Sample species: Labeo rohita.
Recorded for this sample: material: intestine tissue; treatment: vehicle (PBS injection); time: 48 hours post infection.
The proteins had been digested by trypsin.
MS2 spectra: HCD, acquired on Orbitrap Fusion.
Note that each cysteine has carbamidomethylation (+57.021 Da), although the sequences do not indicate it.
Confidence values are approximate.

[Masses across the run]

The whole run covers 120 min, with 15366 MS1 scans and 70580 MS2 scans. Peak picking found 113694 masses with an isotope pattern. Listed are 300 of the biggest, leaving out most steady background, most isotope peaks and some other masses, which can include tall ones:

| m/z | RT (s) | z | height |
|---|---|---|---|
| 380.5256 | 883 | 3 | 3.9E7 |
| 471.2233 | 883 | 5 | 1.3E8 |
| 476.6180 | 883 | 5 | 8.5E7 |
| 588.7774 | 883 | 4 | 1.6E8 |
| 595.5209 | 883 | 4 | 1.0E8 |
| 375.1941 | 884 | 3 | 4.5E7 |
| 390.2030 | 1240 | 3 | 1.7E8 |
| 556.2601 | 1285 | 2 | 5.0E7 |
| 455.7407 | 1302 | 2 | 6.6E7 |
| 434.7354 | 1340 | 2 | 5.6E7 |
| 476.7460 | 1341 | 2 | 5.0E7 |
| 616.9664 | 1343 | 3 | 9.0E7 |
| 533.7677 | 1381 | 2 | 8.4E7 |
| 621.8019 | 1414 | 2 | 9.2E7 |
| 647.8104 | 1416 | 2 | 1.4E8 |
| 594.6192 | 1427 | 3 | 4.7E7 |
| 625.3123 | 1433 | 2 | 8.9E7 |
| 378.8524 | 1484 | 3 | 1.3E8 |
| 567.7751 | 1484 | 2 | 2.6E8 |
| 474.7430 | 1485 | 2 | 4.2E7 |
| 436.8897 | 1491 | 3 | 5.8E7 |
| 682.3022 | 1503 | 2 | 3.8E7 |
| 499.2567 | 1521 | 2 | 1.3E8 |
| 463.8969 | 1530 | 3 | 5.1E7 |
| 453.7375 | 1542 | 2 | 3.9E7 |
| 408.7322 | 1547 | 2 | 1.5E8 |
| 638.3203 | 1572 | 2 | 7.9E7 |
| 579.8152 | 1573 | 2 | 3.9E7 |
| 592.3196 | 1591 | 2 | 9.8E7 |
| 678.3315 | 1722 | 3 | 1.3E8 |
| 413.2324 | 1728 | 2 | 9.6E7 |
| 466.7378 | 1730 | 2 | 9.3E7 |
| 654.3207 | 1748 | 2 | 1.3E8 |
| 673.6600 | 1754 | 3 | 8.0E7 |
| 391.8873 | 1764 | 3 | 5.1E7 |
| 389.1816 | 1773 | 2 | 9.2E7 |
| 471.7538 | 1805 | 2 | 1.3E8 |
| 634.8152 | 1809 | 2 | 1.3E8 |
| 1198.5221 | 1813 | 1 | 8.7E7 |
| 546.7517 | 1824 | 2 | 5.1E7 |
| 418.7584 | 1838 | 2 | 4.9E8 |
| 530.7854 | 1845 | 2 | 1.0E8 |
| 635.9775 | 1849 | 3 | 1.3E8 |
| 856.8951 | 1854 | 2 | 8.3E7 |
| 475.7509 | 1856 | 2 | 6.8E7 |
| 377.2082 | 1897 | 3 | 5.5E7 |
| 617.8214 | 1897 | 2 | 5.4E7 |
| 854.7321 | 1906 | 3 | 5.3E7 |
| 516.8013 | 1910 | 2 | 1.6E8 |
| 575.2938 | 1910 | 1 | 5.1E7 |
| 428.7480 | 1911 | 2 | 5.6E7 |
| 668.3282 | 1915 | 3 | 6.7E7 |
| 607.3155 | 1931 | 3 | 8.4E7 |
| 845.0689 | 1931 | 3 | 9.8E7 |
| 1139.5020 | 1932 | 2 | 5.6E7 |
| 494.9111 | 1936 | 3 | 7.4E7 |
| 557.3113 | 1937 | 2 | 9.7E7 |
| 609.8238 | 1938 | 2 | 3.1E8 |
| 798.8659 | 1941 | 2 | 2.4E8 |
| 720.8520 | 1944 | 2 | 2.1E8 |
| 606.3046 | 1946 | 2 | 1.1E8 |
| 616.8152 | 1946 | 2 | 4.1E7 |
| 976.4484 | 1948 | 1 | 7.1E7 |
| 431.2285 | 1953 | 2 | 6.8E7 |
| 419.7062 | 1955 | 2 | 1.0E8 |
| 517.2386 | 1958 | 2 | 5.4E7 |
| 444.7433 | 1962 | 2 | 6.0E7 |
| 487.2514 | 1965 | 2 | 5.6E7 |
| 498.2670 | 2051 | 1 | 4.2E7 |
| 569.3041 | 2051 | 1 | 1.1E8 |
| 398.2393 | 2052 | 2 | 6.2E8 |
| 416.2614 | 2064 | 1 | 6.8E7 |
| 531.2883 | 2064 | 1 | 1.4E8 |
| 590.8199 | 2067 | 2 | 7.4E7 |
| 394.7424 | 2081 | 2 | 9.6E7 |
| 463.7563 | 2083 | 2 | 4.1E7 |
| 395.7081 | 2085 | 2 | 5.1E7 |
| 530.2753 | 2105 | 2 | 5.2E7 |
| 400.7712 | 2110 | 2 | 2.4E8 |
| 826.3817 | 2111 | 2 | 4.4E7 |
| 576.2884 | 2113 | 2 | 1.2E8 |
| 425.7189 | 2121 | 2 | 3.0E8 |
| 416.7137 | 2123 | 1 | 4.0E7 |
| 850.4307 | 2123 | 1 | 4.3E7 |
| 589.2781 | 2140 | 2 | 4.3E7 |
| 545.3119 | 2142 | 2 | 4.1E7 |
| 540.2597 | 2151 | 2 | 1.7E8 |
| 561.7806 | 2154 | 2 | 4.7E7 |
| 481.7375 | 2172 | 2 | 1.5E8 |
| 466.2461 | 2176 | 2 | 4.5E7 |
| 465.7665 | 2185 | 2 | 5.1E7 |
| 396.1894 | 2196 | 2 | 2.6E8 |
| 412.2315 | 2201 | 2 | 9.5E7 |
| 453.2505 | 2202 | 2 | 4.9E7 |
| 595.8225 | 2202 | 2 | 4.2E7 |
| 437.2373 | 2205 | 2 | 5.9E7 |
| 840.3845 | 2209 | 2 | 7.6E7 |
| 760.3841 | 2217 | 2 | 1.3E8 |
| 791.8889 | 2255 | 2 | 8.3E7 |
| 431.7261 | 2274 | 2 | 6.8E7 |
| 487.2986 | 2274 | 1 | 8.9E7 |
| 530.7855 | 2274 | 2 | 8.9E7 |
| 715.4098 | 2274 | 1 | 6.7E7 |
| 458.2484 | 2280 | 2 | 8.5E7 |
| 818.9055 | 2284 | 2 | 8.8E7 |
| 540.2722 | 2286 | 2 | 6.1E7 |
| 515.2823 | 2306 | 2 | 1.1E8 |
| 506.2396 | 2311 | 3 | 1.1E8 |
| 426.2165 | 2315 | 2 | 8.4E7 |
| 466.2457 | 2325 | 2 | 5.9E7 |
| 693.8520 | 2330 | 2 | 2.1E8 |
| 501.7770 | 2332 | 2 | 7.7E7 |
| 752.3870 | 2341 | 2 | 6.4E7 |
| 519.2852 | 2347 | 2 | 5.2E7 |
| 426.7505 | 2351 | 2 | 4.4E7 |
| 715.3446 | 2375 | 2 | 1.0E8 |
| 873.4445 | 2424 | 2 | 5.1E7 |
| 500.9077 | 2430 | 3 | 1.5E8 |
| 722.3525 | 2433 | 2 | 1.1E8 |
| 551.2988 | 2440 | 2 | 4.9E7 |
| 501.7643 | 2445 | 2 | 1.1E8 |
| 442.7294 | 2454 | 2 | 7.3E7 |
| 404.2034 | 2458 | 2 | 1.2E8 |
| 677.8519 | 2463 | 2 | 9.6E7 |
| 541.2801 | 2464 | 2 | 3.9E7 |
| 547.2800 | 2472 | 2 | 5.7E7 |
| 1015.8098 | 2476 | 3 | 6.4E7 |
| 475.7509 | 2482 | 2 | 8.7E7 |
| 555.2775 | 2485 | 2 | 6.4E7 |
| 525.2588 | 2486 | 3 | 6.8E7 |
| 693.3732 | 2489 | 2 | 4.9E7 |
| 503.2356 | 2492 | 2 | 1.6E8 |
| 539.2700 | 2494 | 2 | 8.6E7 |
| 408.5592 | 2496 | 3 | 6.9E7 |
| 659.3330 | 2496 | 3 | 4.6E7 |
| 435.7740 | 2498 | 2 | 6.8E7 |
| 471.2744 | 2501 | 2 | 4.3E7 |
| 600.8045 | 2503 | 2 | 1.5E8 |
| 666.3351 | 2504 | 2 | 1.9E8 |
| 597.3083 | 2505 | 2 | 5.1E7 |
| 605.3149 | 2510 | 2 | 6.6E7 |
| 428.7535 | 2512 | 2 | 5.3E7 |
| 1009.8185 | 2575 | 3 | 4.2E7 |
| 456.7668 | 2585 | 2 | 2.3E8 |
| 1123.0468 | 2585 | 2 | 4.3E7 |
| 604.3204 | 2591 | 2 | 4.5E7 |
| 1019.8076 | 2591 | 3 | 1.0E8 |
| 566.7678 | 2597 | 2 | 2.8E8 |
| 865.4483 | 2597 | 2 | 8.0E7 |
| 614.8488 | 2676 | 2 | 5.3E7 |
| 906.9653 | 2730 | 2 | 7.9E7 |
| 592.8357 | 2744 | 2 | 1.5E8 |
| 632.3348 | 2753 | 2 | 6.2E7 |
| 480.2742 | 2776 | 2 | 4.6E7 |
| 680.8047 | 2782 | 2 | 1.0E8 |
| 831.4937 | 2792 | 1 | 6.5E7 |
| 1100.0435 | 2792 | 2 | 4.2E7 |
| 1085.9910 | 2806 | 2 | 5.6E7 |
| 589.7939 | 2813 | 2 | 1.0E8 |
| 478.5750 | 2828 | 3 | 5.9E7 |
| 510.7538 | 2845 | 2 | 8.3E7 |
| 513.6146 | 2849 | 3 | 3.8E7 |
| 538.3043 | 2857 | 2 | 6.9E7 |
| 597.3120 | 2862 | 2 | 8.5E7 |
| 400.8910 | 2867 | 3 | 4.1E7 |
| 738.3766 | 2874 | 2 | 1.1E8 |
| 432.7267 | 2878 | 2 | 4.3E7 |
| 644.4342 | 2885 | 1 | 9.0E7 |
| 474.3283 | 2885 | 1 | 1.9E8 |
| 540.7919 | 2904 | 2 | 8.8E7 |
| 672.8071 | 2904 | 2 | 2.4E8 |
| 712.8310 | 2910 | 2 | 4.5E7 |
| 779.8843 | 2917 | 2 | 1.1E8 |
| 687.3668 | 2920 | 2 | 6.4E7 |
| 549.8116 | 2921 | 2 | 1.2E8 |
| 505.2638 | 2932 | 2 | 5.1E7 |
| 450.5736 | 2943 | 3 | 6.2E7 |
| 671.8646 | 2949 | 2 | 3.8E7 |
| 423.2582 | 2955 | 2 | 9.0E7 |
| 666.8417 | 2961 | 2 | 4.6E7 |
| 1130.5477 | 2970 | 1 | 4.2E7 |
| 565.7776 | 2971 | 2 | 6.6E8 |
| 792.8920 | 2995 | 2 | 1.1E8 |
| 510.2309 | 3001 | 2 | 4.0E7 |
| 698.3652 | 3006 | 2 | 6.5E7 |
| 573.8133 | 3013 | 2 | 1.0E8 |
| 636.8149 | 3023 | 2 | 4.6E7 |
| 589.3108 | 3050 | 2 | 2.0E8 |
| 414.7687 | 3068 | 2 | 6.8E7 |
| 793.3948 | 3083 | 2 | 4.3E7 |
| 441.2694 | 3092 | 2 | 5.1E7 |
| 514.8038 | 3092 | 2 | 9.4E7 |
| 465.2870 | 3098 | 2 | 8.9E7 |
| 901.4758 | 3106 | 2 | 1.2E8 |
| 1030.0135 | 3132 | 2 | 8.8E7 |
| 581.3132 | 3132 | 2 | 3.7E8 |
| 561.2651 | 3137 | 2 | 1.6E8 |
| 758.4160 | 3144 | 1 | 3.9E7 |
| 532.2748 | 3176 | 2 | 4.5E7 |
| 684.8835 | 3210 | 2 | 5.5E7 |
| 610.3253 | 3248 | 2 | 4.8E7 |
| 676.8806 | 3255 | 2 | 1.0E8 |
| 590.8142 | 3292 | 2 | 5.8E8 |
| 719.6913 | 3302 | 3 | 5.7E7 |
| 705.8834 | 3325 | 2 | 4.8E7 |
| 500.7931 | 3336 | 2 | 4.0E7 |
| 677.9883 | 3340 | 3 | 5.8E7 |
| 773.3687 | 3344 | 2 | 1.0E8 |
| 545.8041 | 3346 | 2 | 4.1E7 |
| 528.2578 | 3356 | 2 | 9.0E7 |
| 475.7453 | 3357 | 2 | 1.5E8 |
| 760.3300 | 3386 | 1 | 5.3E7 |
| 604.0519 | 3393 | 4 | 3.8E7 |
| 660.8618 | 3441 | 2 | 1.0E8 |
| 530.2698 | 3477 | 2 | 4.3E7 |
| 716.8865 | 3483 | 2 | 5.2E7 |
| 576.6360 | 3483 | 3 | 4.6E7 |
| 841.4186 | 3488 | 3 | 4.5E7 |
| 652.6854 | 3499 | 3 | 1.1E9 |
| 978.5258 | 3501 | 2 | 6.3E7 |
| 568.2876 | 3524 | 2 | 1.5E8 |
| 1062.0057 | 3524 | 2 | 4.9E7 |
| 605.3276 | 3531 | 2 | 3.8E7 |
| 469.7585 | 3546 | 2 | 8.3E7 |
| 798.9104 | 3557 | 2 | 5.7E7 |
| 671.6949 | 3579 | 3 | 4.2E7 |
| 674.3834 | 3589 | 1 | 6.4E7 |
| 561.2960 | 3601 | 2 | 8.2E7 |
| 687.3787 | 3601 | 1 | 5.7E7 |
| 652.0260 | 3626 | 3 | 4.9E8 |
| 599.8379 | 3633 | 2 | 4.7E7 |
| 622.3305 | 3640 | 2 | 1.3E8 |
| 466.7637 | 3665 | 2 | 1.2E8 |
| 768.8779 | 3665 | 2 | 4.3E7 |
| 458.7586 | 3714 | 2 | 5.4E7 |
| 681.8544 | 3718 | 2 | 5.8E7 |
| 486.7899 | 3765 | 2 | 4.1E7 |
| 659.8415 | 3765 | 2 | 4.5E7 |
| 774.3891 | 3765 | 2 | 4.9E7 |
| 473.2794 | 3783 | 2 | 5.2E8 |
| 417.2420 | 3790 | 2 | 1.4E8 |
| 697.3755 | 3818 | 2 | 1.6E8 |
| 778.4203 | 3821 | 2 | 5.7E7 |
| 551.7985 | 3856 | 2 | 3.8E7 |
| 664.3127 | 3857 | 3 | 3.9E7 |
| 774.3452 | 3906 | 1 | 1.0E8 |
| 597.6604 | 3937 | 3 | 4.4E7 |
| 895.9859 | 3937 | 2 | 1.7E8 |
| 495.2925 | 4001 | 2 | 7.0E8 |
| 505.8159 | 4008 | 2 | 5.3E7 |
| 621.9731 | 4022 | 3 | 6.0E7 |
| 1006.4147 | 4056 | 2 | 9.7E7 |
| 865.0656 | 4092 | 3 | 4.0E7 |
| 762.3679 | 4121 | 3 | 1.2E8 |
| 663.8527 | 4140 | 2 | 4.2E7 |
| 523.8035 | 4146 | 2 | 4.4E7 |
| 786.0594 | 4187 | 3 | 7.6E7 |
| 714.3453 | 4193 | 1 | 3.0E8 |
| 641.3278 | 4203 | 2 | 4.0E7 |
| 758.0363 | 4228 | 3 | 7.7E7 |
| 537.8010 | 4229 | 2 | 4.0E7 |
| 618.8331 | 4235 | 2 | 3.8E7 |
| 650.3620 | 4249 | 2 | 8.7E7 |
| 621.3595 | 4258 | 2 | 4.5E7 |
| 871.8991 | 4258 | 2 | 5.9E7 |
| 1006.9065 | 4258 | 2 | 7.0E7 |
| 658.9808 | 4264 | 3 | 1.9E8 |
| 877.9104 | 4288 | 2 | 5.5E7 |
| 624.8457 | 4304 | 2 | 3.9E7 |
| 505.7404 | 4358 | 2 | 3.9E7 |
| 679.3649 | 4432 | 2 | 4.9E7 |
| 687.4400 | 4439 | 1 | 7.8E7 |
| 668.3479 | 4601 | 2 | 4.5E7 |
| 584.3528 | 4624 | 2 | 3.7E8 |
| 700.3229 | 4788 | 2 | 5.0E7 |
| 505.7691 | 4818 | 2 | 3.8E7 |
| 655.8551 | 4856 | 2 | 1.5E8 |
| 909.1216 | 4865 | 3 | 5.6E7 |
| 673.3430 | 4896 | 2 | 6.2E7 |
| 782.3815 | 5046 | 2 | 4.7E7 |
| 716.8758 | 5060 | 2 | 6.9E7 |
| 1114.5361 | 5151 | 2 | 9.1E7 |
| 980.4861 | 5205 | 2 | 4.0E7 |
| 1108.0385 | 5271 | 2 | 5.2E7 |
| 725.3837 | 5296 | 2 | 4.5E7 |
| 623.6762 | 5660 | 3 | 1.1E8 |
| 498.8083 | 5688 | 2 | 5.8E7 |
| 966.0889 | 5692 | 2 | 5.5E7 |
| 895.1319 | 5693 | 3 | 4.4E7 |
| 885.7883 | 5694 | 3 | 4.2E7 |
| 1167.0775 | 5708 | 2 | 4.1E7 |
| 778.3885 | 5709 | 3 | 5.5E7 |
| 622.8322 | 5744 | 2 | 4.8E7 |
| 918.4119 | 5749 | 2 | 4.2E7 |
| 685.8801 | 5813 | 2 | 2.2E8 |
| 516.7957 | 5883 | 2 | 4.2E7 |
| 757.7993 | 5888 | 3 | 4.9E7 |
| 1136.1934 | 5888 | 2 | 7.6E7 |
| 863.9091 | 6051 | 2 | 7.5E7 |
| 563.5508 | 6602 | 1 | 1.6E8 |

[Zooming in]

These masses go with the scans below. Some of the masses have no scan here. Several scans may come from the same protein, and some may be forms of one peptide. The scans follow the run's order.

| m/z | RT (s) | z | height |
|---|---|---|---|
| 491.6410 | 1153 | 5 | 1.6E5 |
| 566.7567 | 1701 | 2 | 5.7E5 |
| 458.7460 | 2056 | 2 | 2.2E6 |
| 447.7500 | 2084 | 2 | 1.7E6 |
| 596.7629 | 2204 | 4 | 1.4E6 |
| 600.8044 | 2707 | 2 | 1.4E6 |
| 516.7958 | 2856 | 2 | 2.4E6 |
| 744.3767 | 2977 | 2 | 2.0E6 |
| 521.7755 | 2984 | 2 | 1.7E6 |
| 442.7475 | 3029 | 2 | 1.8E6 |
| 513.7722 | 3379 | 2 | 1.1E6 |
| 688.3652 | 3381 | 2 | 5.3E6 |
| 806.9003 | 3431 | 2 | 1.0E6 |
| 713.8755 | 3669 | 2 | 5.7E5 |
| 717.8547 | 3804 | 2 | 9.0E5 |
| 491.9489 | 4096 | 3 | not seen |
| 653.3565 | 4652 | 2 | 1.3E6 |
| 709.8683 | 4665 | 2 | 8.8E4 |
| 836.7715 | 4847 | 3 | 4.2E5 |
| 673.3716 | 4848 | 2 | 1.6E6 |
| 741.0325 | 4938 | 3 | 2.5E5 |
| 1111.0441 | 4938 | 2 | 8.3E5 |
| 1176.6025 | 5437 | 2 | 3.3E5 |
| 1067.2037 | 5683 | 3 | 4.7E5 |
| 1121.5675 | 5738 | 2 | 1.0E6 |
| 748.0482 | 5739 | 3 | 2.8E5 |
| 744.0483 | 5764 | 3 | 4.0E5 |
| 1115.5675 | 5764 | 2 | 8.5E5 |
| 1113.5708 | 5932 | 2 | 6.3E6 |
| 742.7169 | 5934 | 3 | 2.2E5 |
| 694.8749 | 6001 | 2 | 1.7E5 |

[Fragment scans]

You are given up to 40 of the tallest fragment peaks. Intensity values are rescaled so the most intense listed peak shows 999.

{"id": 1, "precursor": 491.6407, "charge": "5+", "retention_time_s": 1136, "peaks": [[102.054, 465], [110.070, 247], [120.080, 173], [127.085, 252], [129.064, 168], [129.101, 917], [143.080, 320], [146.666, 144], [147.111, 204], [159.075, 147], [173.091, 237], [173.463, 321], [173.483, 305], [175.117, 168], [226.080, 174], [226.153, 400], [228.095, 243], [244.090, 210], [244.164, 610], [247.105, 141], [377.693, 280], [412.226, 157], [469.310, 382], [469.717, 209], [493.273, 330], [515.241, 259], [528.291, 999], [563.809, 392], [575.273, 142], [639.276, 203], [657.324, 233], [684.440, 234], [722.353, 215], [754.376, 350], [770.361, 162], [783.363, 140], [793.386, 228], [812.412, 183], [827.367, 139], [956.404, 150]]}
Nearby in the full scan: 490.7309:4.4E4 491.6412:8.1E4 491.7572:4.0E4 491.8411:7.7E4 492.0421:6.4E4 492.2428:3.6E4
Identified fragments: 102.054 imm. E | 129.064 b2 | 129.101 y1-H2O | 147.111 y1 | 226.153 y2-H2O | 244.164 y2 | 469.310 y4 | 515.241 b5 | 528.291 y10^2 | 563.809 y11^2 | 684.440 y6 | 770.361 b8
Leading candidate: AGEKEPGTGEENEAAGNESKPKPK (confidence 0.90)
From: CAAX prenyl protease (ROHU_018144, A0A498NCP1)

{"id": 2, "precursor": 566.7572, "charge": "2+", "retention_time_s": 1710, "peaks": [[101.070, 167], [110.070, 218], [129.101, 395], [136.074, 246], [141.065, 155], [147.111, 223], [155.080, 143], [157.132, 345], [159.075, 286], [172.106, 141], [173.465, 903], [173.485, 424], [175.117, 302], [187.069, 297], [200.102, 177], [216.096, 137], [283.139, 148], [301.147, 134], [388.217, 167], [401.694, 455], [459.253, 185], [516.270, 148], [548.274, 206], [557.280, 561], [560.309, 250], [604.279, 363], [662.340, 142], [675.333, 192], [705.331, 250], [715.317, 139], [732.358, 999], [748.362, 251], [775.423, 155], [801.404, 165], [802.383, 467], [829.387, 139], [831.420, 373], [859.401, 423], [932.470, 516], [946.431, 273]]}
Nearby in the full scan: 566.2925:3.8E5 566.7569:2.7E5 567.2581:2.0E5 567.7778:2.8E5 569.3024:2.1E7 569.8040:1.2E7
Identified fragments: 159.075 a2 | 175.117 y1 | 187.069 b2 | 401.694 y8^2 | 604.279 y6 | 705.331 y7 | 802.383 y8 | 859.401 y9 | 946.431 y10
Leading candidate: GESGPTGSMGPR (confidence 0.99)
From: Collagen alpha-1(XII) chain (ROHU_008913, A0A498M2L1)

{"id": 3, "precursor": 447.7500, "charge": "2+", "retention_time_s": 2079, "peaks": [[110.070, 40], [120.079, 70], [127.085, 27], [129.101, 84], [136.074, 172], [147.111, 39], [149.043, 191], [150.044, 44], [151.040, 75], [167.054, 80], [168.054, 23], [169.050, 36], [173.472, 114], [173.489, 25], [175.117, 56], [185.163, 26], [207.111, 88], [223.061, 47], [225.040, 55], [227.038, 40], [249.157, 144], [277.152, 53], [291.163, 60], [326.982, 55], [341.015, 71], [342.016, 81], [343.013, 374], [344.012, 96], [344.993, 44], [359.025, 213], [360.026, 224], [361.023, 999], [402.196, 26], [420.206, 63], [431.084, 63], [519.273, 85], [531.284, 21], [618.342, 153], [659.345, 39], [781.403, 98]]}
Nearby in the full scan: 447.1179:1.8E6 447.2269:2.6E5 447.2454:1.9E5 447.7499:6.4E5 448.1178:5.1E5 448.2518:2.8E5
Identified fragments: 129.101 y1-H2O | 136.074 imm. Y | 147.111 y1 | 249.157 a2 | 277.152 b2 | 291.163 y3 | 402.196 y4-H2O | 420.206 y4 | 519.273 y5 | 618.342 y6 | 781.403 y7
Leading candidate: IYVVEGSK (confidence 0.99)
From: CAAX prenyl protease (ROHU_018144, A0A498NCP1)

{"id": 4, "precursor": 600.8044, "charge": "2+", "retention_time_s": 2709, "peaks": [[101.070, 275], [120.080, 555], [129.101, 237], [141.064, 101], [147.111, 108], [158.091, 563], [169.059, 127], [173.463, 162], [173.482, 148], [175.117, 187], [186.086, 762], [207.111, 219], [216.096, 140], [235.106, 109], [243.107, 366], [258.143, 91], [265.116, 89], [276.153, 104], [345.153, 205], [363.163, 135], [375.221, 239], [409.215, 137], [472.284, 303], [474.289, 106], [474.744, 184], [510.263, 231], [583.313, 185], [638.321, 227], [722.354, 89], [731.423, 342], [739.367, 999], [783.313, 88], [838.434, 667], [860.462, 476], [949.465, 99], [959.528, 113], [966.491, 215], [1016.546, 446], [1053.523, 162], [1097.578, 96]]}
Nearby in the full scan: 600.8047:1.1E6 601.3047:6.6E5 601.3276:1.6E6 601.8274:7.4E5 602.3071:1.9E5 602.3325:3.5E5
Identified fragments: 101.070 imm. Q | 120.080 imm. F | 158.091 y1-NH3 | 175.117 y1 | 207.111 a2 | 216.096 int. SQ | 235.106 b2 | 345.153 b3-H2O | 363.163 b3 | 409.215 y3 | 474.744 y8-H2O^2 | 510.263 y4 | 638.321 y5 | 739.367 y6 | 838.434 y7 | 949.465 y8-NH3 | 966.491 y8 | 1053.523 y9
Leading candidate: FSQVTQTSFR (confidence 0.99)
From: Collagen alpha-1(XII) chain (ROHU_008913, A0A498M2L1)
Probably mixed in: NAGVEGSLVVEK (2+, m/z 601.33): 147.111 y1 | 186.086 b2 | 243.107 b3 | 276.153 y2 | 375.221 y3 | 474.289 y4 | 731.423 y7 | 860.462 y8 | 959.528 y9 | 1016.546 y10

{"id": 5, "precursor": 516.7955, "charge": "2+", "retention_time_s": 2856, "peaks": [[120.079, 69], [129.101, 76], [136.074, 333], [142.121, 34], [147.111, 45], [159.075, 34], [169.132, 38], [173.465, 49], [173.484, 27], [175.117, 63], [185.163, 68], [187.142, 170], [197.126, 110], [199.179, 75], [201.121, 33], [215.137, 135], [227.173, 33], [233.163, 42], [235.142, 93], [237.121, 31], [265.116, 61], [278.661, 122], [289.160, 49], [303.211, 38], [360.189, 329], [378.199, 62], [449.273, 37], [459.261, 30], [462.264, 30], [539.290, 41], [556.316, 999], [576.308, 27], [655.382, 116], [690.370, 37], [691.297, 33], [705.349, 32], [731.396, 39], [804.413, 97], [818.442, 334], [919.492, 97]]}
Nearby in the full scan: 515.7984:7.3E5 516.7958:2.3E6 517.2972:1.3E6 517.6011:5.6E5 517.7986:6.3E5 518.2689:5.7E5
Identified fragments: 136.074 imm. Y | 175.117 y1 | 187.142 a2 | 197.126 b2-H2O | 215.137 b2 | 237.121 int. TY-CO | 265.116 int. TY | 278.661 y6^2 | 289.160 y3 | 360.189 b3-H2O | 378.199 b3 | 459.261 y5 | 539.290 y6-NH3 | 556.316 y6 | 655.382 y7 | 818.442 y8 | 919.492 y9
Leading candidate: ITYVPVAGGR (confidence 0.99)
From: Collagen alpha-1(XII) chain (ROHU_008913, A0A498M2L1)

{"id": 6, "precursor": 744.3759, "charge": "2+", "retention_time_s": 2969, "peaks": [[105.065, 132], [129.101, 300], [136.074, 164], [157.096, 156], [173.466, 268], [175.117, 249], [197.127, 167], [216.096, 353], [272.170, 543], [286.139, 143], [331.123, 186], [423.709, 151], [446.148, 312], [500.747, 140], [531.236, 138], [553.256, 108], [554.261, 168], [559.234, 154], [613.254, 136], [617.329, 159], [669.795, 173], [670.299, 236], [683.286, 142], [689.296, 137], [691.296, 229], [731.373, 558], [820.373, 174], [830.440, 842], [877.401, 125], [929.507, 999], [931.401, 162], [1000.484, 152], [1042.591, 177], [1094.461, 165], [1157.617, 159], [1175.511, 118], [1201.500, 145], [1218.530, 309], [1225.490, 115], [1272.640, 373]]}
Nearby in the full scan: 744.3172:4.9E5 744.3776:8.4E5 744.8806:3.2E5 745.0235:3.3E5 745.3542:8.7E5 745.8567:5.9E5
Identified fragments: 175.117 y1 | 216.096 b2 | 331.123 b3 | 446.148 b4 | 531.236 a5 | 559.234 b5 | 617.329 y5 | 731.373 y6 | 830.440 y7 | 929.507 y8 | 1042.591 y9 | 1157.617 y10 | 1272.640 y11
Leading candidate: SQDDIVVNSQNLR (confidence 0.99)
From: Collagen alpha-1(XII) chain (ROHU_008913, A0A498M2L1)

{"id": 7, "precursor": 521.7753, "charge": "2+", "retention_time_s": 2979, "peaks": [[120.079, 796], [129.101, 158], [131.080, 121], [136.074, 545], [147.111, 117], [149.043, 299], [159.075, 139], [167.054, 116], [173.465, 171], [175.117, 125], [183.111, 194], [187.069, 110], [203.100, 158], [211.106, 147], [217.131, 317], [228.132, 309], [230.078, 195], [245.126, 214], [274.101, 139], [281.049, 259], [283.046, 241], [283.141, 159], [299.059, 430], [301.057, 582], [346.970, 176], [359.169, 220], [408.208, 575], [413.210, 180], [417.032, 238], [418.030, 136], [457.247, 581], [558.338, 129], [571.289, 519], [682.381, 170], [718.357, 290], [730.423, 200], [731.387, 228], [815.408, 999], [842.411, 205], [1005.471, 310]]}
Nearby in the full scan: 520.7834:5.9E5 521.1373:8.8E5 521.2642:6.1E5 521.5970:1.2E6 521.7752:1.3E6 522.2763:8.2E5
Identified fragments: 120.079 imm. F | 175.117 y1 | 211.106 b2-NH3 | 228.132 b2 | 359.169 int. NPF | 408.208 y7^2 | 457.247 y4 | 571.289 y5 | 718.357 y6 | 815.408 y7
Leading candidate: LNPFNPANR (confidence 0.99)
From: Collagen alpha-1(XII) chain (ROHU_008913, A0A498M2L1)
Probably mixed in: ASGEIVYCGLVHEK (3+, m/z 521.26): 147.111 y1 | 159.075 b2 | 413.210 y3 | 682.381 y6 | 842.411 y7 | 1005.471 y8

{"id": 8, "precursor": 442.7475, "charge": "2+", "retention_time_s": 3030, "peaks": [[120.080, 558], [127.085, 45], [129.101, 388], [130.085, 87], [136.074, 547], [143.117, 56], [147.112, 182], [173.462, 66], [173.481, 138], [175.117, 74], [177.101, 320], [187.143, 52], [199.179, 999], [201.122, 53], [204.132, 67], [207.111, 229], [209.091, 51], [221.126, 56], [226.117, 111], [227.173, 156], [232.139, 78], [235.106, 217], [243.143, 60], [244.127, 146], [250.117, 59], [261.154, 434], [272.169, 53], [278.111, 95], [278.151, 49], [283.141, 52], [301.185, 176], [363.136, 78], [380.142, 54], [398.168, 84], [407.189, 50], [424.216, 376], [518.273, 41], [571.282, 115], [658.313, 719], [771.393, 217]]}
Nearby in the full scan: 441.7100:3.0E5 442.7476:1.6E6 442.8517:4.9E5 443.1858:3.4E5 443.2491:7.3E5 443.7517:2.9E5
Identified fragments: 120.080 imm. F | 129.101 y1-H2O | 130.085 y1-NH3 | 136.074 imm. Y | 147.112 y1 | 199.179 a2 | 201.122 int. IS | 207.111 int. SF-CO | 227.173 b2 | 235.106 int. SF | 243.143 y2-H2O | 244.127 y2-NH3 | 250.117 int. YN-CO | 261.154 y2 | 278.111 int. YN | 398.168 int. SFY | 407.189 y3-NH3 | 424.216 y3 | 571.282 y4 | 658.313 y5 | 771.393 y6
Leading candidate: IISFYNK (confidence 0.99)
From: Collagen alpha-1(XII) chain (ROHU_008913, A0A498M2L1)

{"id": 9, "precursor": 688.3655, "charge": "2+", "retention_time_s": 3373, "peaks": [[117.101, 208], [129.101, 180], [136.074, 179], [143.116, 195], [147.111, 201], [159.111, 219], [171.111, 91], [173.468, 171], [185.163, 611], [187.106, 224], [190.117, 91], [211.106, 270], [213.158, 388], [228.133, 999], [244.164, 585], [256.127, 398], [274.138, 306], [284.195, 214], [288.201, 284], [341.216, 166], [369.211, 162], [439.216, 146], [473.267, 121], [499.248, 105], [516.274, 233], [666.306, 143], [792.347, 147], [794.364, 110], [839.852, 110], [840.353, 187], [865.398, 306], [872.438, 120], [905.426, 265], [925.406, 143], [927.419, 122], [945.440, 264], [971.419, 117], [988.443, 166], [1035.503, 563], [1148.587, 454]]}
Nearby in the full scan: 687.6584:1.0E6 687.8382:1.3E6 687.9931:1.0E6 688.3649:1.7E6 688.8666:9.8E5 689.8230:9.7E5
Identified fragments: 129.101 y1-H2O | 136.074 imm. Y | 147.111 y1 | 211.106 b2-NH3 | 228.133 b2 | 244.164 y2 | 284.195 int. IGL | 341.216 b3 | 666.306 y6 | 794.364 y7 | 865.398 y8 | 1035.503 y10 | 1148.587 y11
Leading candidate: VQIGLAQYSGDPK (confidence 0.99)
From: Collagen alpha-1(XII) chain (ROHU_008913, A0A498M2L1)

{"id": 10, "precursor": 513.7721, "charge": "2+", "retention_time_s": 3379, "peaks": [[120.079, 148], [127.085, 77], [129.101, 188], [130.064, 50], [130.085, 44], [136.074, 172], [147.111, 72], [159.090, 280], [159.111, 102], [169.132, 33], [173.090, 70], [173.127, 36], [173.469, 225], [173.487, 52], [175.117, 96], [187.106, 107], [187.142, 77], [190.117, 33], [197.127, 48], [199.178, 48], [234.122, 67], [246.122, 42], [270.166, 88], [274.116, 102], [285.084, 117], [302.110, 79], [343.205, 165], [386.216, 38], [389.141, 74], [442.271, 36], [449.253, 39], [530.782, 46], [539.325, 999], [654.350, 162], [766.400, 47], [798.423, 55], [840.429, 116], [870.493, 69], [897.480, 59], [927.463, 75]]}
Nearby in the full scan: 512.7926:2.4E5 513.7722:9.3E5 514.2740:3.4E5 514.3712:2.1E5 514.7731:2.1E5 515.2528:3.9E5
Identified fragments: 159.090 imm. W | 159.111 a2 | 169.132 int. PV-CO | 175.117 y1 | 187.106 b2 | 197.127 int. PV | 246.122 int. SW-CO | 270.166 y5^2 | 274.116 int. SW | 302.110 int. WD | 343.205 y3 | 389.141 int. SWD | 442.271 y4 | 539.325 y5 | 654.350 y6 | 840.429 y7 | 927.463 y8
Leading candidate: VSWDPVPAR (confidence 0.99)
From: Collagen alpha-1(XII) chain (ROHU_008913, A0A498M2L1)

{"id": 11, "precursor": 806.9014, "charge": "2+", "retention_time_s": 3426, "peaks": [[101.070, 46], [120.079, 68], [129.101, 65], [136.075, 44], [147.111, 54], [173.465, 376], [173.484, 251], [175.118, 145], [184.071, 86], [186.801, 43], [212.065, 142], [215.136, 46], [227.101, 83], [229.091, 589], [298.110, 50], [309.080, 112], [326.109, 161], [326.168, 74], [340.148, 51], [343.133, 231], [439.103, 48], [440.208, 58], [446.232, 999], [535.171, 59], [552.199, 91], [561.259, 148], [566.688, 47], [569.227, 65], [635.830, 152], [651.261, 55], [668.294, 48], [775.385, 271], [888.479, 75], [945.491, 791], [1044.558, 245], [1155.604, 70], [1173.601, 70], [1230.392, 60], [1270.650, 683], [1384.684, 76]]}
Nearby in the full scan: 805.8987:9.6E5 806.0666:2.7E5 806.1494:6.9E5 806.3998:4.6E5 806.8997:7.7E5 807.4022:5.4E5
Identified fragments: 175.118 y1 | 212.065 b2-NH3 | 215.136 int. LT | 227.101 int. PE | 229.091 b2 | 326.109 b3-NH3 | 326.168 int. PEV | 343.133 b3 | 440.208 int. NPEV | 446.232 y4 | 552.199 b5-NH3 | 561.259 y5 | 569.227 b5 | 635.830 y12^2 | 668.294 b6 | 775.385 y7 | 888.479 y8 | 945.491 y9 | 1044.558 y10 | 1173.601 y11 | 1270.650 y12 | 1384.684 y13
Leading candidate: NNNPEVGLTIDPSSR (confidence 0.99)
From: Collagen alpha-1(XII) chain (ROHU_008913, A0A498M2L1)

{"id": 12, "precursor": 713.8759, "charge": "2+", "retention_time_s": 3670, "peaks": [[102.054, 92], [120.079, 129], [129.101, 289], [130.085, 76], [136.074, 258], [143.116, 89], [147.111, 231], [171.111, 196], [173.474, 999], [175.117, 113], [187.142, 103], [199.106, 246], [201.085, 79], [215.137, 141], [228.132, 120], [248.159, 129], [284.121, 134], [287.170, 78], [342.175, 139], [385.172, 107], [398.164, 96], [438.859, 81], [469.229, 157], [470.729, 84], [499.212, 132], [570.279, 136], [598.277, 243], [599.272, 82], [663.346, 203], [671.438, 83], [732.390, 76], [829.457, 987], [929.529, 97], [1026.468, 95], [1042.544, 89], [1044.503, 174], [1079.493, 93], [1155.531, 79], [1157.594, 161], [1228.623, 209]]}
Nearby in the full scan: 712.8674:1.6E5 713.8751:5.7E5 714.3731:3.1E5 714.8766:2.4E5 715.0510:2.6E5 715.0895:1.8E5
Identified fragments: 102.054 imm. E | 129.101 y1-H2O | 130.085 y1-NH3 | 147.111 y1 | 171.111 a2 | 187.142 int. IT-CO | 199.106 b2 | 215.137 int. IT | 248.159 y2 | 284.121 int. PAD | 385.172 b4 | 398.164 int. PADN | 499.212 b5 | 570.279 a6 | 598.277 b6 | 663.346 y12^2 | 829.457 y7 | 1157.594 y10 | 1228.623 y11
Leading candidate: TPADNVPLEEITK (confidence 0.99)
From: Prostamide/prostaglandin F synthase (ROHU_006466, A0A498MNJ8)

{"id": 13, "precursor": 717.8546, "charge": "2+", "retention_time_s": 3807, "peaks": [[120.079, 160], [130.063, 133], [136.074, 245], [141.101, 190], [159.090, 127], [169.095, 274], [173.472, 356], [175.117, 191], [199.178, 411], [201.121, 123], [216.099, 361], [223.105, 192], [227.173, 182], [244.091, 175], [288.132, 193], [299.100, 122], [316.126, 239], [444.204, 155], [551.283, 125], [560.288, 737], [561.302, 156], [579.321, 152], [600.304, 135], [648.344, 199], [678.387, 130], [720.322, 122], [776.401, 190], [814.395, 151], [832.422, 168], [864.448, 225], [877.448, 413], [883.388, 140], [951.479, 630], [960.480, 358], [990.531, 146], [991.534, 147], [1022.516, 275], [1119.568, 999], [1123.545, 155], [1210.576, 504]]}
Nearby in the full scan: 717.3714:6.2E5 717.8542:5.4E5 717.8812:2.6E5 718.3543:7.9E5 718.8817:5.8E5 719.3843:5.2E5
Identified fragments: 136.074 imm. Y | 141.101 int. PA-CO | 159.090 imm. W | 169.095 int. PA | 175.117 y1 | 288.132 a2 | 316.126 b2 | 551.283 y10-H2O^2 | 560.288 y10^2 | 579.321 y4 | 678.387 y5 | 864.448 y7 | 951.479 y8 | 1022.516 y9 | 1119.568 y10
Leading candidate: WEPASGEVLQYR (confidence 0.99)
From: Collagen alpha-1(XII) chain (ROHU_008913, A0A498M2L1)
Probably mixed in: ISNELTQSICLR (2+, m/z 717.37): 201.121 b2 | 444.204 b4 | 648.344 y5 | 776.401 y6 | 877.448 y7 | 990.531 y8

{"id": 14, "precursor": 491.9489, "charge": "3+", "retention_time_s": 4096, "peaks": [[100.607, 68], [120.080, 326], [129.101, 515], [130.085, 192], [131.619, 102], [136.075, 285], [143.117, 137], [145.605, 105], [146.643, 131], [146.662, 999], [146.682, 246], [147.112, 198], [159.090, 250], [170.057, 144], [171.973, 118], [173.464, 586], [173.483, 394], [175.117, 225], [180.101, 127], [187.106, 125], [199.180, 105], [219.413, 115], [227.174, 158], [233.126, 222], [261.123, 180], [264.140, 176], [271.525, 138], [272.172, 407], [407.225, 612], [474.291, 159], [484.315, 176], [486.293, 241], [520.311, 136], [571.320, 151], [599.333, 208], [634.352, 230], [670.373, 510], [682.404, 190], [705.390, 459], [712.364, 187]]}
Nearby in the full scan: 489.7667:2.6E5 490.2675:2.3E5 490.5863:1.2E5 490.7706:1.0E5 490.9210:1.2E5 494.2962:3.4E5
Identified fragments: 129.101 y1-H2O | 130.085 y1-NH3 | 136.075 imm. Y | 147.112 y1 | 407.225 y3 | 484.315 b4 | 520.311 y4 | 599.333 b5 | 634.352 y5 | 670.373 b6 | 705.390 y6
Leading candidate: KELLDAVANLPYK (confidence 0.99)
From: Collagen alpha-1(XII) chain (ROHU_008913, A0A498M2L1)

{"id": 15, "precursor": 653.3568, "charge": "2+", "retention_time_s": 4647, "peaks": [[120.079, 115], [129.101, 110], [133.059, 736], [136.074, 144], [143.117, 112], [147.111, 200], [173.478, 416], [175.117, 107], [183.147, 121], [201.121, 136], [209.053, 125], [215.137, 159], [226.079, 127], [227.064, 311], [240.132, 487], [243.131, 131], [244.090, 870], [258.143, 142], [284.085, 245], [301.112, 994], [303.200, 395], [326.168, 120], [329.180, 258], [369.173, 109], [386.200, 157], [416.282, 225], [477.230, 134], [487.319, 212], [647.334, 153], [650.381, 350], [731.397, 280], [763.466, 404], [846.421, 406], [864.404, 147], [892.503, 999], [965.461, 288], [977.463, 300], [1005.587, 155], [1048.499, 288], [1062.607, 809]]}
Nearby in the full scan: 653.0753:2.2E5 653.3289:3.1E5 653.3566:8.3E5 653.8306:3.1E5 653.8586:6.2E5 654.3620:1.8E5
Identified fragments: 129.101 y1-H2O | 136.074 imm. Y | 147.111 y1 | 215.137 int. IE-CO | 226.079 b2-H2O | 227.064 b2-NH3 | 243.131 int. IE | 244.090 b2 | 284.085 b3-NH3 | 301.112 b3 | 303.200 y3 | 416.282 y4 | 477.230 int. ELYA | 487.319 y5 | 650.381 y6 | 763.466 y7 | 892.503 y8 | 1005.587 y9 | 1062.607 y10
Leading candidate: DQGIELYAIGVK (confidence 0.99)
From: Collagen alpha-1(XII) chain (ROHU_008913, A0A498M2L1)

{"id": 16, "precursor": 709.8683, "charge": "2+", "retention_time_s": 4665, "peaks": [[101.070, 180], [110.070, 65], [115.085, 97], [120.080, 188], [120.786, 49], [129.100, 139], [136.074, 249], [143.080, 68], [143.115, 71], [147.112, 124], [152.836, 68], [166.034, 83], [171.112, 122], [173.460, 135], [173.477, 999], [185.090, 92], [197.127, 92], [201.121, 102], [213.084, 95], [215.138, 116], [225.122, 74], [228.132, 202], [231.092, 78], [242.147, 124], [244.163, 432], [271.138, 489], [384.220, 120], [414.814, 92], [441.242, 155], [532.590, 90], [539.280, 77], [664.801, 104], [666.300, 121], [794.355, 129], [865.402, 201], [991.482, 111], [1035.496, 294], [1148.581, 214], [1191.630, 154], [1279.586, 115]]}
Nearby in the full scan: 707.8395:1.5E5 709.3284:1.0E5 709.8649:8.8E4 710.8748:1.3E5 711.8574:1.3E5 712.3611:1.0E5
Compared with scan 9, this peptide measures about 43.01 Da heavier. Shared peaks include scan 9's y1, y2, y6, y7, y8, y10 and y11. Shifted by that mass: scan 9's b2 to 271.138, b3 to 384.220.
Identified fragments: 101.070 imm. Q | 115.085 a1 | 129.100 y1-H2O | 136.074 imm. Y | 143.080 b1 | 143.115 int. IG-CO | 147.112 y1 | 171.112 int. IG | 185.090 int. DP-CO | 213.084 int. DP | 242.147 int. QI | 244.163 y2 | 271.138 b2 | 384.220 b3 | 441.242 b4 | 666.300 y6 | 794.355 y7 | 865.402 y8 | 1035.496 y10 | 1148.581 y11
Leading candidate: [Carbamyl]-VQIGLAQYSGDPK (confidence 0.90)
From: Collagen alpha-1(XII) chain (ROHU_008913, A0A498M2L1)

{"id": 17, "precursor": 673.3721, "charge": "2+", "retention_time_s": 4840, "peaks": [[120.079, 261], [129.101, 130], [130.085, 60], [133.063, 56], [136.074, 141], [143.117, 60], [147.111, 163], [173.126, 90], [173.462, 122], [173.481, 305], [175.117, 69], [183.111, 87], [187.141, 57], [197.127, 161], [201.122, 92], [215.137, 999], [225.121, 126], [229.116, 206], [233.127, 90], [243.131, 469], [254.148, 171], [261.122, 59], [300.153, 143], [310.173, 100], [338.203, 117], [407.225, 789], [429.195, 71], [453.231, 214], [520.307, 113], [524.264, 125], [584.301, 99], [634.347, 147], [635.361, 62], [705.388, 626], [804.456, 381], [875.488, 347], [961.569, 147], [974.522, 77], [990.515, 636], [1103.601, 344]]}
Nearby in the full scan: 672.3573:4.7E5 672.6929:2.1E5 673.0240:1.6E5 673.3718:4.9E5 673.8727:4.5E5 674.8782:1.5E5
Against scan 14, the neutral mass is about 128.10 Da lighter. The peaks in common include scan 14's y1, y3, y4, y5 and y6.
Identified fragments: 129.101 y1-H2O | 130.085 y1-NH3 | 136.074 imm. Y | 147.111 y1 | 201.122 int. LD-CO | 215.137 a2 | 225.121 b2-H2O | 229.116 int. LD | 233.127 int. PY-CO | 243.131 b2 | 261.122 int. PY | 300.153 int. LDA | 310.173 y2 | 338.203 b3-H2O | 407.225 y3 | 453.231 b4-H2O | 520.307 y4 | 524.264 b5-H2O | 634.347 y5 | 705.388 y6 | 804.456 y7 | 875.488 y8 | 990.515 y9 | 1103.601 y10
Leading candidate: ELLDAVANLPYK (confidence 0.99)
From: Collagen alpha-1(XII) chain (ROHU_008913, A0A498M2L1)

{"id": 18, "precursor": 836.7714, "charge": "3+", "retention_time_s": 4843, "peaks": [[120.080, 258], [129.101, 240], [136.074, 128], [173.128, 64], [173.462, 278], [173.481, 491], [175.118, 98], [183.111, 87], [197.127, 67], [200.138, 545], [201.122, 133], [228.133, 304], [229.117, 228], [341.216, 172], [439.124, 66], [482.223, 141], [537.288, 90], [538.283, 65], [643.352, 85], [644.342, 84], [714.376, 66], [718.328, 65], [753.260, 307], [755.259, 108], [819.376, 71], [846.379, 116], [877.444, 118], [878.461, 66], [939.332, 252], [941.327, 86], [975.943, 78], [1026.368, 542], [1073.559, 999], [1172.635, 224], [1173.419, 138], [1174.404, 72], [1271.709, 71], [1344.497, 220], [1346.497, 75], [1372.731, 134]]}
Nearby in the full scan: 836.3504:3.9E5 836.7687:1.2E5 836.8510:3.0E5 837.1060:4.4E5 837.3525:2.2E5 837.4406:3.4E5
Identified fragments: 136.074 imm. Y | 173.128 int. LS-CO | 175.118 y1 | 183.111 int. LS-H2O | 197.127 int. VP | 200.138 a2 | 201.122 int. LS | 228.133 b2 | 341.216 b3 | 537.288 y10^2 | 643.352 y6 | 714.376 y7 | 877.444 y8 | 1073.559 y10 | 1172.635 y11 | 1271.709 y12 | 1372.731 y13
Leading candidate: NLLSDTEYTVTVVPVYAPGEGKR (confidence 0.90)
From: Collagen alpha-1(XII) chain (ROHU_008913, A0A498M2L1)

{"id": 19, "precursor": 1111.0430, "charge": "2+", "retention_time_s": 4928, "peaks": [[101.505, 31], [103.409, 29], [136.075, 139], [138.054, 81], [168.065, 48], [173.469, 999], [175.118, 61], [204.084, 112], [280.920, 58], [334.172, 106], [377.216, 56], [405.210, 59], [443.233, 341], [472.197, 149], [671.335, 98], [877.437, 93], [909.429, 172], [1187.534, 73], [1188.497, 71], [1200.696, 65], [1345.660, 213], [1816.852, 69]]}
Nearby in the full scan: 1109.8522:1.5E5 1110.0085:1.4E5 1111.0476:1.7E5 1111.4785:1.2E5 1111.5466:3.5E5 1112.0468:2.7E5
Identified fragments: 136.075 imm. Y | 175.118 y1 | 334.172 b3 | 377.216 a4 | 405.210 b4 | 443.233 y4 | 472.197 int. PTTGD | 877.437 y8 | 1345.660 y12 | 1816.852 y17
Leading candidate: IGYAPTTGDPIEEFTSVPGNR (confidence 0.90)
From: Collagen alpha-1(XII) chain (ROHU_008913, A0A498M2L1)

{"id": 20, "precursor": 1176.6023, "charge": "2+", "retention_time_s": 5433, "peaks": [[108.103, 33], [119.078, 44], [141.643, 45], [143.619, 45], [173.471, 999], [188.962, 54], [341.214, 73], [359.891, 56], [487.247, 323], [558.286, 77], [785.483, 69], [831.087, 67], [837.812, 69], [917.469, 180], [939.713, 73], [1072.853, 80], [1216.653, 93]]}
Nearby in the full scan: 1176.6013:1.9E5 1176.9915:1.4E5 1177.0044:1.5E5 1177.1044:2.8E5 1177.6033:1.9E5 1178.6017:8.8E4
Relative to scan 18, this peptide measures about 156.10 Da lighter. Shared peaks include that scan's b3. Shifted by that mass: that scan's y6 to 487.247 (y5 here), y7 to 558.286 (y6 here), y10 to 917.469 (y9 here), y13 to 1216.653 (y12 here).
Identified fragments: 341.214 b3 | 487.247 y5 | 558.286 y6 | 917.469 y9 | 1216.653 y12
Leading candidate: NLLSDTEYTVTVVPVYAPGEGK (confidence 0.60)
From: Collagen alpha-1(XII) chain (ROHU_008913, A0A498M2L1), if the peptide is right

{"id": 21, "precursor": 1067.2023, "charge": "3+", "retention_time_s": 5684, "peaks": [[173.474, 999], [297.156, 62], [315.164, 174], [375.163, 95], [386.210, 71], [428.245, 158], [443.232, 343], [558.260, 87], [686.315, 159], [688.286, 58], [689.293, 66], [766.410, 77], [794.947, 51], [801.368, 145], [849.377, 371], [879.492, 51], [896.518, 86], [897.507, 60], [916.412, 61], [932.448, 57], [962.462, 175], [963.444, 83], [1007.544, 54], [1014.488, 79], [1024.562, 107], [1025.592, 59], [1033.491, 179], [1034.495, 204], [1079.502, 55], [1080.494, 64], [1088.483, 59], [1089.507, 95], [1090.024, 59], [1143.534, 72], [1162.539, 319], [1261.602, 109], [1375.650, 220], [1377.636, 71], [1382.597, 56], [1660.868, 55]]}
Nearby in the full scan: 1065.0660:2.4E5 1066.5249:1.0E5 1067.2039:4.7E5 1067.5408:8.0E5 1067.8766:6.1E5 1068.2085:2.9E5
Identified fragments: 297.156 b3-H2O | 315.164 b3 | 375.163 int. PYN | 386.210 y4 | 428.245 b4 | 443.232 y5 | 558.260 y6 | 686.315 y7 | 688.286 int. PDTPYN | 766.410 b7-NH3 | 849.377 y8 | 879.492 b8-NH3 | 896.518 b8 | 962.462 y9 | 1007.544 b9-NH3 | 1024.562 b9 | 1033.491 y10 | 1034.495 y10+i | 1079.502 y20-H2O^2 | 1143.534 y21-H2O^2 | 1162.539 y11 | 1261.602 y12 | 1375.650 y13
Leading candidate: NSIILQNLQPDTPYNINVEAIYQDGPGGR (confidence 0.99)
From: Collagen alpha-1(XII) chain (ROHU_008913, A0A498M2L1)

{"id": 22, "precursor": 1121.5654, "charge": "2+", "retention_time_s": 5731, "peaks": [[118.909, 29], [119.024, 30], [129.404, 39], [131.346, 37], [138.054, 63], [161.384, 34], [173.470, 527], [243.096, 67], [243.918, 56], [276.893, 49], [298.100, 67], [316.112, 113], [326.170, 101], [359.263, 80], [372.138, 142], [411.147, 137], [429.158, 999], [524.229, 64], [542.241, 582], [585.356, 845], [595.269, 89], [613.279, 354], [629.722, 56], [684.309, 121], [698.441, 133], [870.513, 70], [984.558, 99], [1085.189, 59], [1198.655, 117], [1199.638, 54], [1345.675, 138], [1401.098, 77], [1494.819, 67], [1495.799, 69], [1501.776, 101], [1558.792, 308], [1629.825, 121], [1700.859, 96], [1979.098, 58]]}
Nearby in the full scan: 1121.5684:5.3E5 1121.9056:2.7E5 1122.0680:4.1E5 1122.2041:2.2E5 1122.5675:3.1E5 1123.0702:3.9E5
Identified fragments: 243.096 b2 | 298.100 int. EEG-H2O | 316.112 int. EEG | 326.170 int. PEV | 359.263 y3 | 372.138 b3 | 411.147 b4-H2O | 429.158 b4 | 524.229 b5-H2O | 542.241 b5 | 585.356 y5 | 595.269 b6-H2O | 613.279 b6 | 684.309 b7 | 698.441 y6 | 870.513 y8 | 984.558 y9 | 1198.655 y11 | 1345.675 y12 | 1501.776 y14 | 1558.792 y15 | 1629.825 y16 | 1700.859 y17
Leading candidate: [Acetyl]-AEEGIAAGGVM[Oxidation]DVNTALPEVLK (confidence 0.99)
From: 40S ribosomal protein S12 (ROHU_034659, A0A498L6L1)

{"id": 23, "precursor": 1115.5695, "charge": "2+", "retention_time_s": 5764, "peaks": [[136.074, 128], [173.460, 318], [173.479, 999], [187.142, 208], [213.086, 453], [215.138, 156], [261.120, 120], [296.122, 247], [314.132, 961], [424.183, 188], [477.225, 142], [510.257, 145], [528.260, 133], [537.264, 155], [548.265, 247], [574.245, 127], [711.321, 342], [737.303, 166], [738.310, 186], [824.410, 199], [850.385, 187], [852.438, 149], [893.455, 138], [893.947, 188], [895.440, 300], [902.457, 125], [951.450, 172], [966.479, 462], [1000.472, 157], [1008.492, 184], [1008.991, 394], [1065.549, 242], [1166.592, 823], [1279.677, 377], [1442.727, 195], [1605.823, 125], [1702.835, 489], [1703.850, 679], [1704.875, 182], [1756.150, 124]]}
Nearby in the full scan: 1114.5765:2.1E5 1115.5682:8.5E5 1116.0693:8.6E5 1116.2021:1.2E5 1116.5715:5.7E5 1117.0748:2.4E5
Identified fragments: 136.074 imm. Y | 187.142 a2 | 213.086 int. PD | 215.138 b2 | 261.120 int. PY | 296.122 int. TPD-H2O | 314.132 int. TPD | 424.183 int. PYY | 477.225 y5 | 510.257 b5-H2O | 528.260 b5 | 537.264 int. PYYI | 548.265 y6 | 574.245 int. PDTPY | 711.321 y7 | 737.303 int. PDTPYY | 824.410 y8 | 893.455 y17-H2O^2 | 893.947 y17-NH3^2 | 895.440 y9 | 902.457 y17^2 | 951.450 b8 | 966.479 y10 | 1008.492 y19^2 | 1008.991 y19^2+i | 1065.549 y11 | 1166.592 y12 | 1279.677 y13 | 1442.727 y14 | 1605.823 y15 | 1702.835 y16 | 1703.850 y16+i
Leading candidate: LTPDTPYYITVAALYASGDAK (confidence 0.99)
From: Collagen alpha-1(XII) chain (ROHU_008913, A0A498M2L1)

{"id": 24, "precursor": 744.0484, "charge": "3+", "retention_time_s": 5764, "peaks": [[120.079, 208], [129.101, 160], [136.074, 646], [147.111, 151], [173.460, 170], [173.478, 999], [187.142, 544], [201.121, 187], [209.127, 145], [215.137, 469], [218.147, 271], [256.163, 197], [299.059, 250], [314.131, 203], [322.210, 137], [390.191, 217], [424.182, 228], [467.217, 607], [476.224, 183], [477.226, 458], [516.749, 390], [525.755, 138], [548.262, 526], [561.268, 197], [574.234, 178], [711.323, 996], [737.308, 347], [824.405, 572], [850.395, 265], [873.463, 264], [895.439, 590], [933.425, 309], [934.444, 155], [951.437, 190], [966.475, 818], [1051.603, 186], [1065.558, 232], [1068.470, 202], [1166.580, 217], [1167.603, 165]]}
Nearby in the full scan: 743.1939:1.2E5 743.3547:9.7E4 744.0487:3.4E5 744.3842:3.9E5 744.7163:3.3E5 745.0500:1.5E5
Same neutral mass as scan 23, in a different charge state and at about the same time. Recurring here: scan 23's y5, y6, y7, y8, y9, y10, y11 and y12.
Identified fragments: 129.101 y1-H2O | 136.074 imm. Y | 147.111 y1 | 187.142 a2 | 201.121 y2-NH3 | 215.137 b2 | 218.147 y2 | 256.163 int. AAL | 314.131 int. TPD | 390.191 y4 | 424.182 int. PYY | 477.226 y5 | 548.262 y6 | 711.323 y7 | 737.308 int. PDTPYY | 824.405 y8 | 895.439 y9 | 933.425 b8-H2O | 951.437 b8 | 966.475 y10 | 1065.558 y11 | 1166.580 y12
Leading candidate: LTPDTPYYITVAALYASGDAK (confidence 0.99)
From: Collagen alpha-1(XII) chain (ROHU_008913, A0A498M2L1)

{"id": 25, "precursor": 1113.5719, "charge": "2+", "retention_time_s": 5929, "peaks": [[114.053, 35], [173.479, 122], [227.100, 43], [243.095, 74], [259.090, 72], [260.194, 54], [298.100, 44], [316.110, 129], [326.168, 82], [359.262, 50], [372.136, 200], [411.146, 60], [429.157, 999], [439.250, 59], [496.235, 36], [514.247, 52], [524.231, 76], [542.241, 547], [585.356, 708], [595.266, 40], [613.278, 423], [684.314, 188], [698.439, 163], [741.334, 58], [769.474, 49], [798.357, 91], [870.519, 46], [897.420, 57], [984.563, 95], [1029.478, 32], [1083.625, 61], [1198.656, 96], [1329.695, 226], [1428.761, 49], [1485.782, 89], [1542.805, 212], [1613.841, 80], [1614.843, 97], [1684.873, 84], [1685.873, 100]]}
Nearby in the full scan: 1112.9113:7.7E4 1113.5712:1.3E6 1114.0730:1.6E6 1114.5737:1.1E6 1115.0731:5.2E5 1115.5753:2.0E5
Relative to scan 22, the neutral mass is about 15.99 Da lighter. Recurring here: scan 22's b6, b7, y3, y5, y6, y8, y9 and y11. Shifted by that mass: scan 22's y12 to 1329.695, y14 to 1485.782, y15 to 1542.805, y16 to 1613.841, y17 to 1684.873.
Identified fragments: 114.053 b1 | 227.100 int. PE | 243.095 b2 | 259.090 int. EE | 260.194 y2 | 298.100 int. EEG-H2O | 316.110 int. EEG | 326.168 int. PEV | 359.262 y3 | 372.136 b3 | 411.146 b4-H2O | 429.157 b4 | 439.250 int. LPEV | 514.247 a5 | 524.231 b5-H2O | 542.241 b5 | 585.356 y5 | 595.266 b6-H2O | 613.278 b6 | 684.314 b7 | 698.439 y6 | 741.334 b8 | 769.474 y7 | 798.357 b9 | 870.519 y8 | 897.420 b10 | 984.563 y9 | 1083.625 y10 | 1198.656 y11 | 1329.695 y12 | 1428.761 y13 | 1485.782 y14 | 1542.805 y15 | 1613.841 y16 | 1614.843 y16+i | 1684.873 y17 | 1685.873 y17+i
Leading candidate: [Acetyl]-AEEGIAAGGVMDVNTALPEVLK (confidence 0.99)
From: 40S ribosomal protein S12 (ROHU_034659, A0A498L6L1)

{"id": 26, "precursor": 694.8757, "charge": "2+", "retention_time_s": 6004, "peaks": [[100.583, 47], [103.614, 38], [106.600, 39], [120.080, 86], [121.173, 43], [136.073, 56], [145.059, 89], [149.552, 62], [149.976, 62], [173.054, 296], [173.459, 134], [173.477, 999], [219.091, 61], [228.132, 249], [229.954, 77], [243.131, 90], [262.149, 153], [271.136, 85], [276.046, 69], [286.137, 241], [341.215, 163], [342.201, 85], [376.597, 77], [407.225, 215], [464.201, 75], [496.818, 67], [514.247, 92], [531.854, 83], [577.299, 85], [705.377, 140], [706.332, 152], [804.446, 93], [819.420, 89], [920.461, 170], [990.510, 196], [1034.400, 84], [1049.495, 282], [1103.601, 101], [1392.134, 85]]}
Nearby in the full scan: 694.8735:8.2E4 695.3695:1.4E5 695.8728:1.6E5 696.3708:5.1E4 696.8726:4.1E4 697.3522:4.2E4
Against scan 17, this peptide measures about 43.01 Da heavier. Recurring here: that scan's y3, y6, y7, y9 and y10. Moved by the same mass: that scan's b2 to 286.137.
Identified fragments: 136.073 imm. Y | 145.059 a1 | 173.054 b1 | 286.137 b2 | 342.201 int. LLD | 407.225 y3 | 514.247 b4 | 705.377 y6 | 804.446 y7 | 990.510 y9 | 1103.601 y10
Leading candidate: [Carbamyl]-ELLDAVANLPYK (confidence 0.90)
From: Collagen alpha-1(XII) chain (ROHU_008913, A0A498M2L1)

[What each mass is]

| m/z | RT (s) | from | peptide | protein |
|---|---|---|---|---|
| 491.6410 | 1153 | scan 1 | AGEKEPGTGEENEAAGNESKPKPK | CAAX prenyl protease (A0A498NCP1) |
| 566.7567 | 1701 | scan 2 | GESGPTGSMGPR | Collagen alpha-1(XII) chain (A0A498M2L1) |
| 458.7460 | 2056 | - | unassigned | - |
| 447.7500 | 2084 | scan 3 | IYVVEGSK | CAAX prenyl protease (A0A498NCP1) |
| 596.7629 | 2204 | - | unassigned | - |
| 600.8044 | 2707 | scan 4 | FSQVTQTSFR | Collagen alpha-1(XII) chain (A0A498M2L1) |
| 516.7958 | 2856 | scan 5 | ITYVPVAGGR | Collagen alpha-1(XII) chain (A0A498M2L1) |
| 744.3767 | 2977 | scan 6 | SQDDIVVNSQNLR | Collagen alpha-1(XII) chain (A0A498M2L1) |
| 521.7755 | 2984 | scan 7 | LNPFNPANR | Collagen alpha-1(XII) chain (A0A498M2L1) |
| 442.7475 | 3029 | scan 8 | IISFYNK | Collagen alpha-1(XII) chain (A0A498M2L1) |
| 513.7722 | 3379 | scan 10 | VSWDPVPAR | Collagen alpha-1(XII) chain (A0A498M2L1) |
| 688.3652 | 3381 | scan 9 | VQIGLAQYSGDPK | Collagen alpha-1(XII) chain (A0A498M2L1) |
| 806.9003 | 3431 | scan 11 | NNNPEVGLTIDPSSR | Collagen alpha-1(XII) chain (A0A498M2L1) |
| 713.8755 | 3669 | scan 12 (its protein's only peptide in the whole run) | TPADNVPLEEITK | Prostamide/prostaglandin F synthase (A0A498MNJ8) (rests on one peptide) |
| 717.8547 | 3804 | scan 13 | WEPASGEVLQYR | Collagen alpha-1(XII) chain (A0A498M2L1) |
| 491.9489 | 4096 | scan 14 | KELLDAVANLPYK | Collagen alpha-1(XII) chain (A0A498M2L1) |
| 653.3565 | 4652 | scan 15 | DQGIELYAIGVK | Collagen alpha-1(XII) chain (A0A498M2L1) |
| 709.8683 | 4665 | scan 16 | [Carbamyl]-VQIGLAQYSGDPK | Collagen alpha-1(XII) chain (A0A498M2L1) |
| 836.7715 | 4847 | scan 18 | NLLSDTEYTVTVVPVYAPGEGKR | Collagen alpha-1(XII) chain (A0A498M2L1) |
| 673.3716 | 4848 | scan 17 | ELLDAVANLPYK | Collagen alpha-1(XII) chain (A0A498M2L1) |
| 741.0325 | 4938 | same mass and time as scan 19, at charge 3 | IGYAPTTGDPIEEFTSVPGNR | Collagen alpha-1(XII) chain (A0A498M2L1) |
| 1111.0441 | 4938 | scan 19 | IGYAPTTGDPIEEFTSVPGNR | Collagen alpha-1(XII) chain (A0A498M2L1) |
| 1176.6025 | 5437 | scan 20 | NLLSDTEYTVTVVPVYAPGEGK (uncertain) | Collagen alpha-1(XII) chain (A0A498M2L1), if the peptide is right |
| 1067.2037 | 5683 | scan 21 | NSIILQNLQPDTPYNINVEAIYQDGPGGR | Collagen alpha-1(XII) chain (A0A498M2L1) |
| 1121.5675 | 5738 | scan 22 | [Acetyl]-AEEGIAAGGVM[Oxidation]DVNTALPEVLK | 40S ribosomal protein S12 (A0A498L6L1) |
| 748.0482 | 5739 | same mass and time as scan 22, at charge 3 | [Acetyl]-AEEGIAAGGVM[Oxidation]DVNTALPEVLK | 40S ribosomal protein S12 (A0A498L6L1) |
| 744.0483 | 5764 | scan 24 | LTPDTPYYITVAALYASGDAK | Collagen alpha-1(XII) chain (A0A498M2L1) |
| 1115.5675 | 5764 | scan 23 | LTPDTPYYITVAALYASGDAK | Collagen alpha-1(XII) chain (A0A498M2L1) |
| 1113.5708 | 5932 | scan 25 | [Acetyl]-AEEGIAAGGVMDVNTALPEVLK | 40S ribosomal protein S12 (A0A498L6L1) |
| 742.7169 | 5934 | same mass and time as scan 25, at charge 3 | [Acetyl]-AEEGIAAGGVMDVNTALPEVLK | 40S ribosomal protein S12 (A0A498L6L1) |
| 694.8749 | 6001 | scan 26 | [Carbamyl]-ELLDAVANLPYK | Collagen alpha-1(XII) chain (A0A498M2L1) |

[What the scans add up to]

- Scans 1 and 3: 2 peptides of CAAX prenyl protease (ROHU_018144, A0A498NCP1). These scans cover residues 220-227 and 261-284 of its 429 residues.
- Scans 2, 4, 5, 6, 7, 8, 9, 10, 11, 13, 14, 15, 16, 17, 18, 19, 21, 23, 24 and 26: 17 peptides of Collagen alpha-1(XII) chain (ROHU_008913, A0A498M2L1). These scans cover residues 1294-1306, 1318-1330, 1370-1394, 1723-1732, 1845-1854, 1893-1913, 1982-2004, 2034-2045, 2137-2186, 2214-2222, 2317-2325, 2685-2706 and 2853-2864 of its 3147 residues. Scan 20 may belong here too.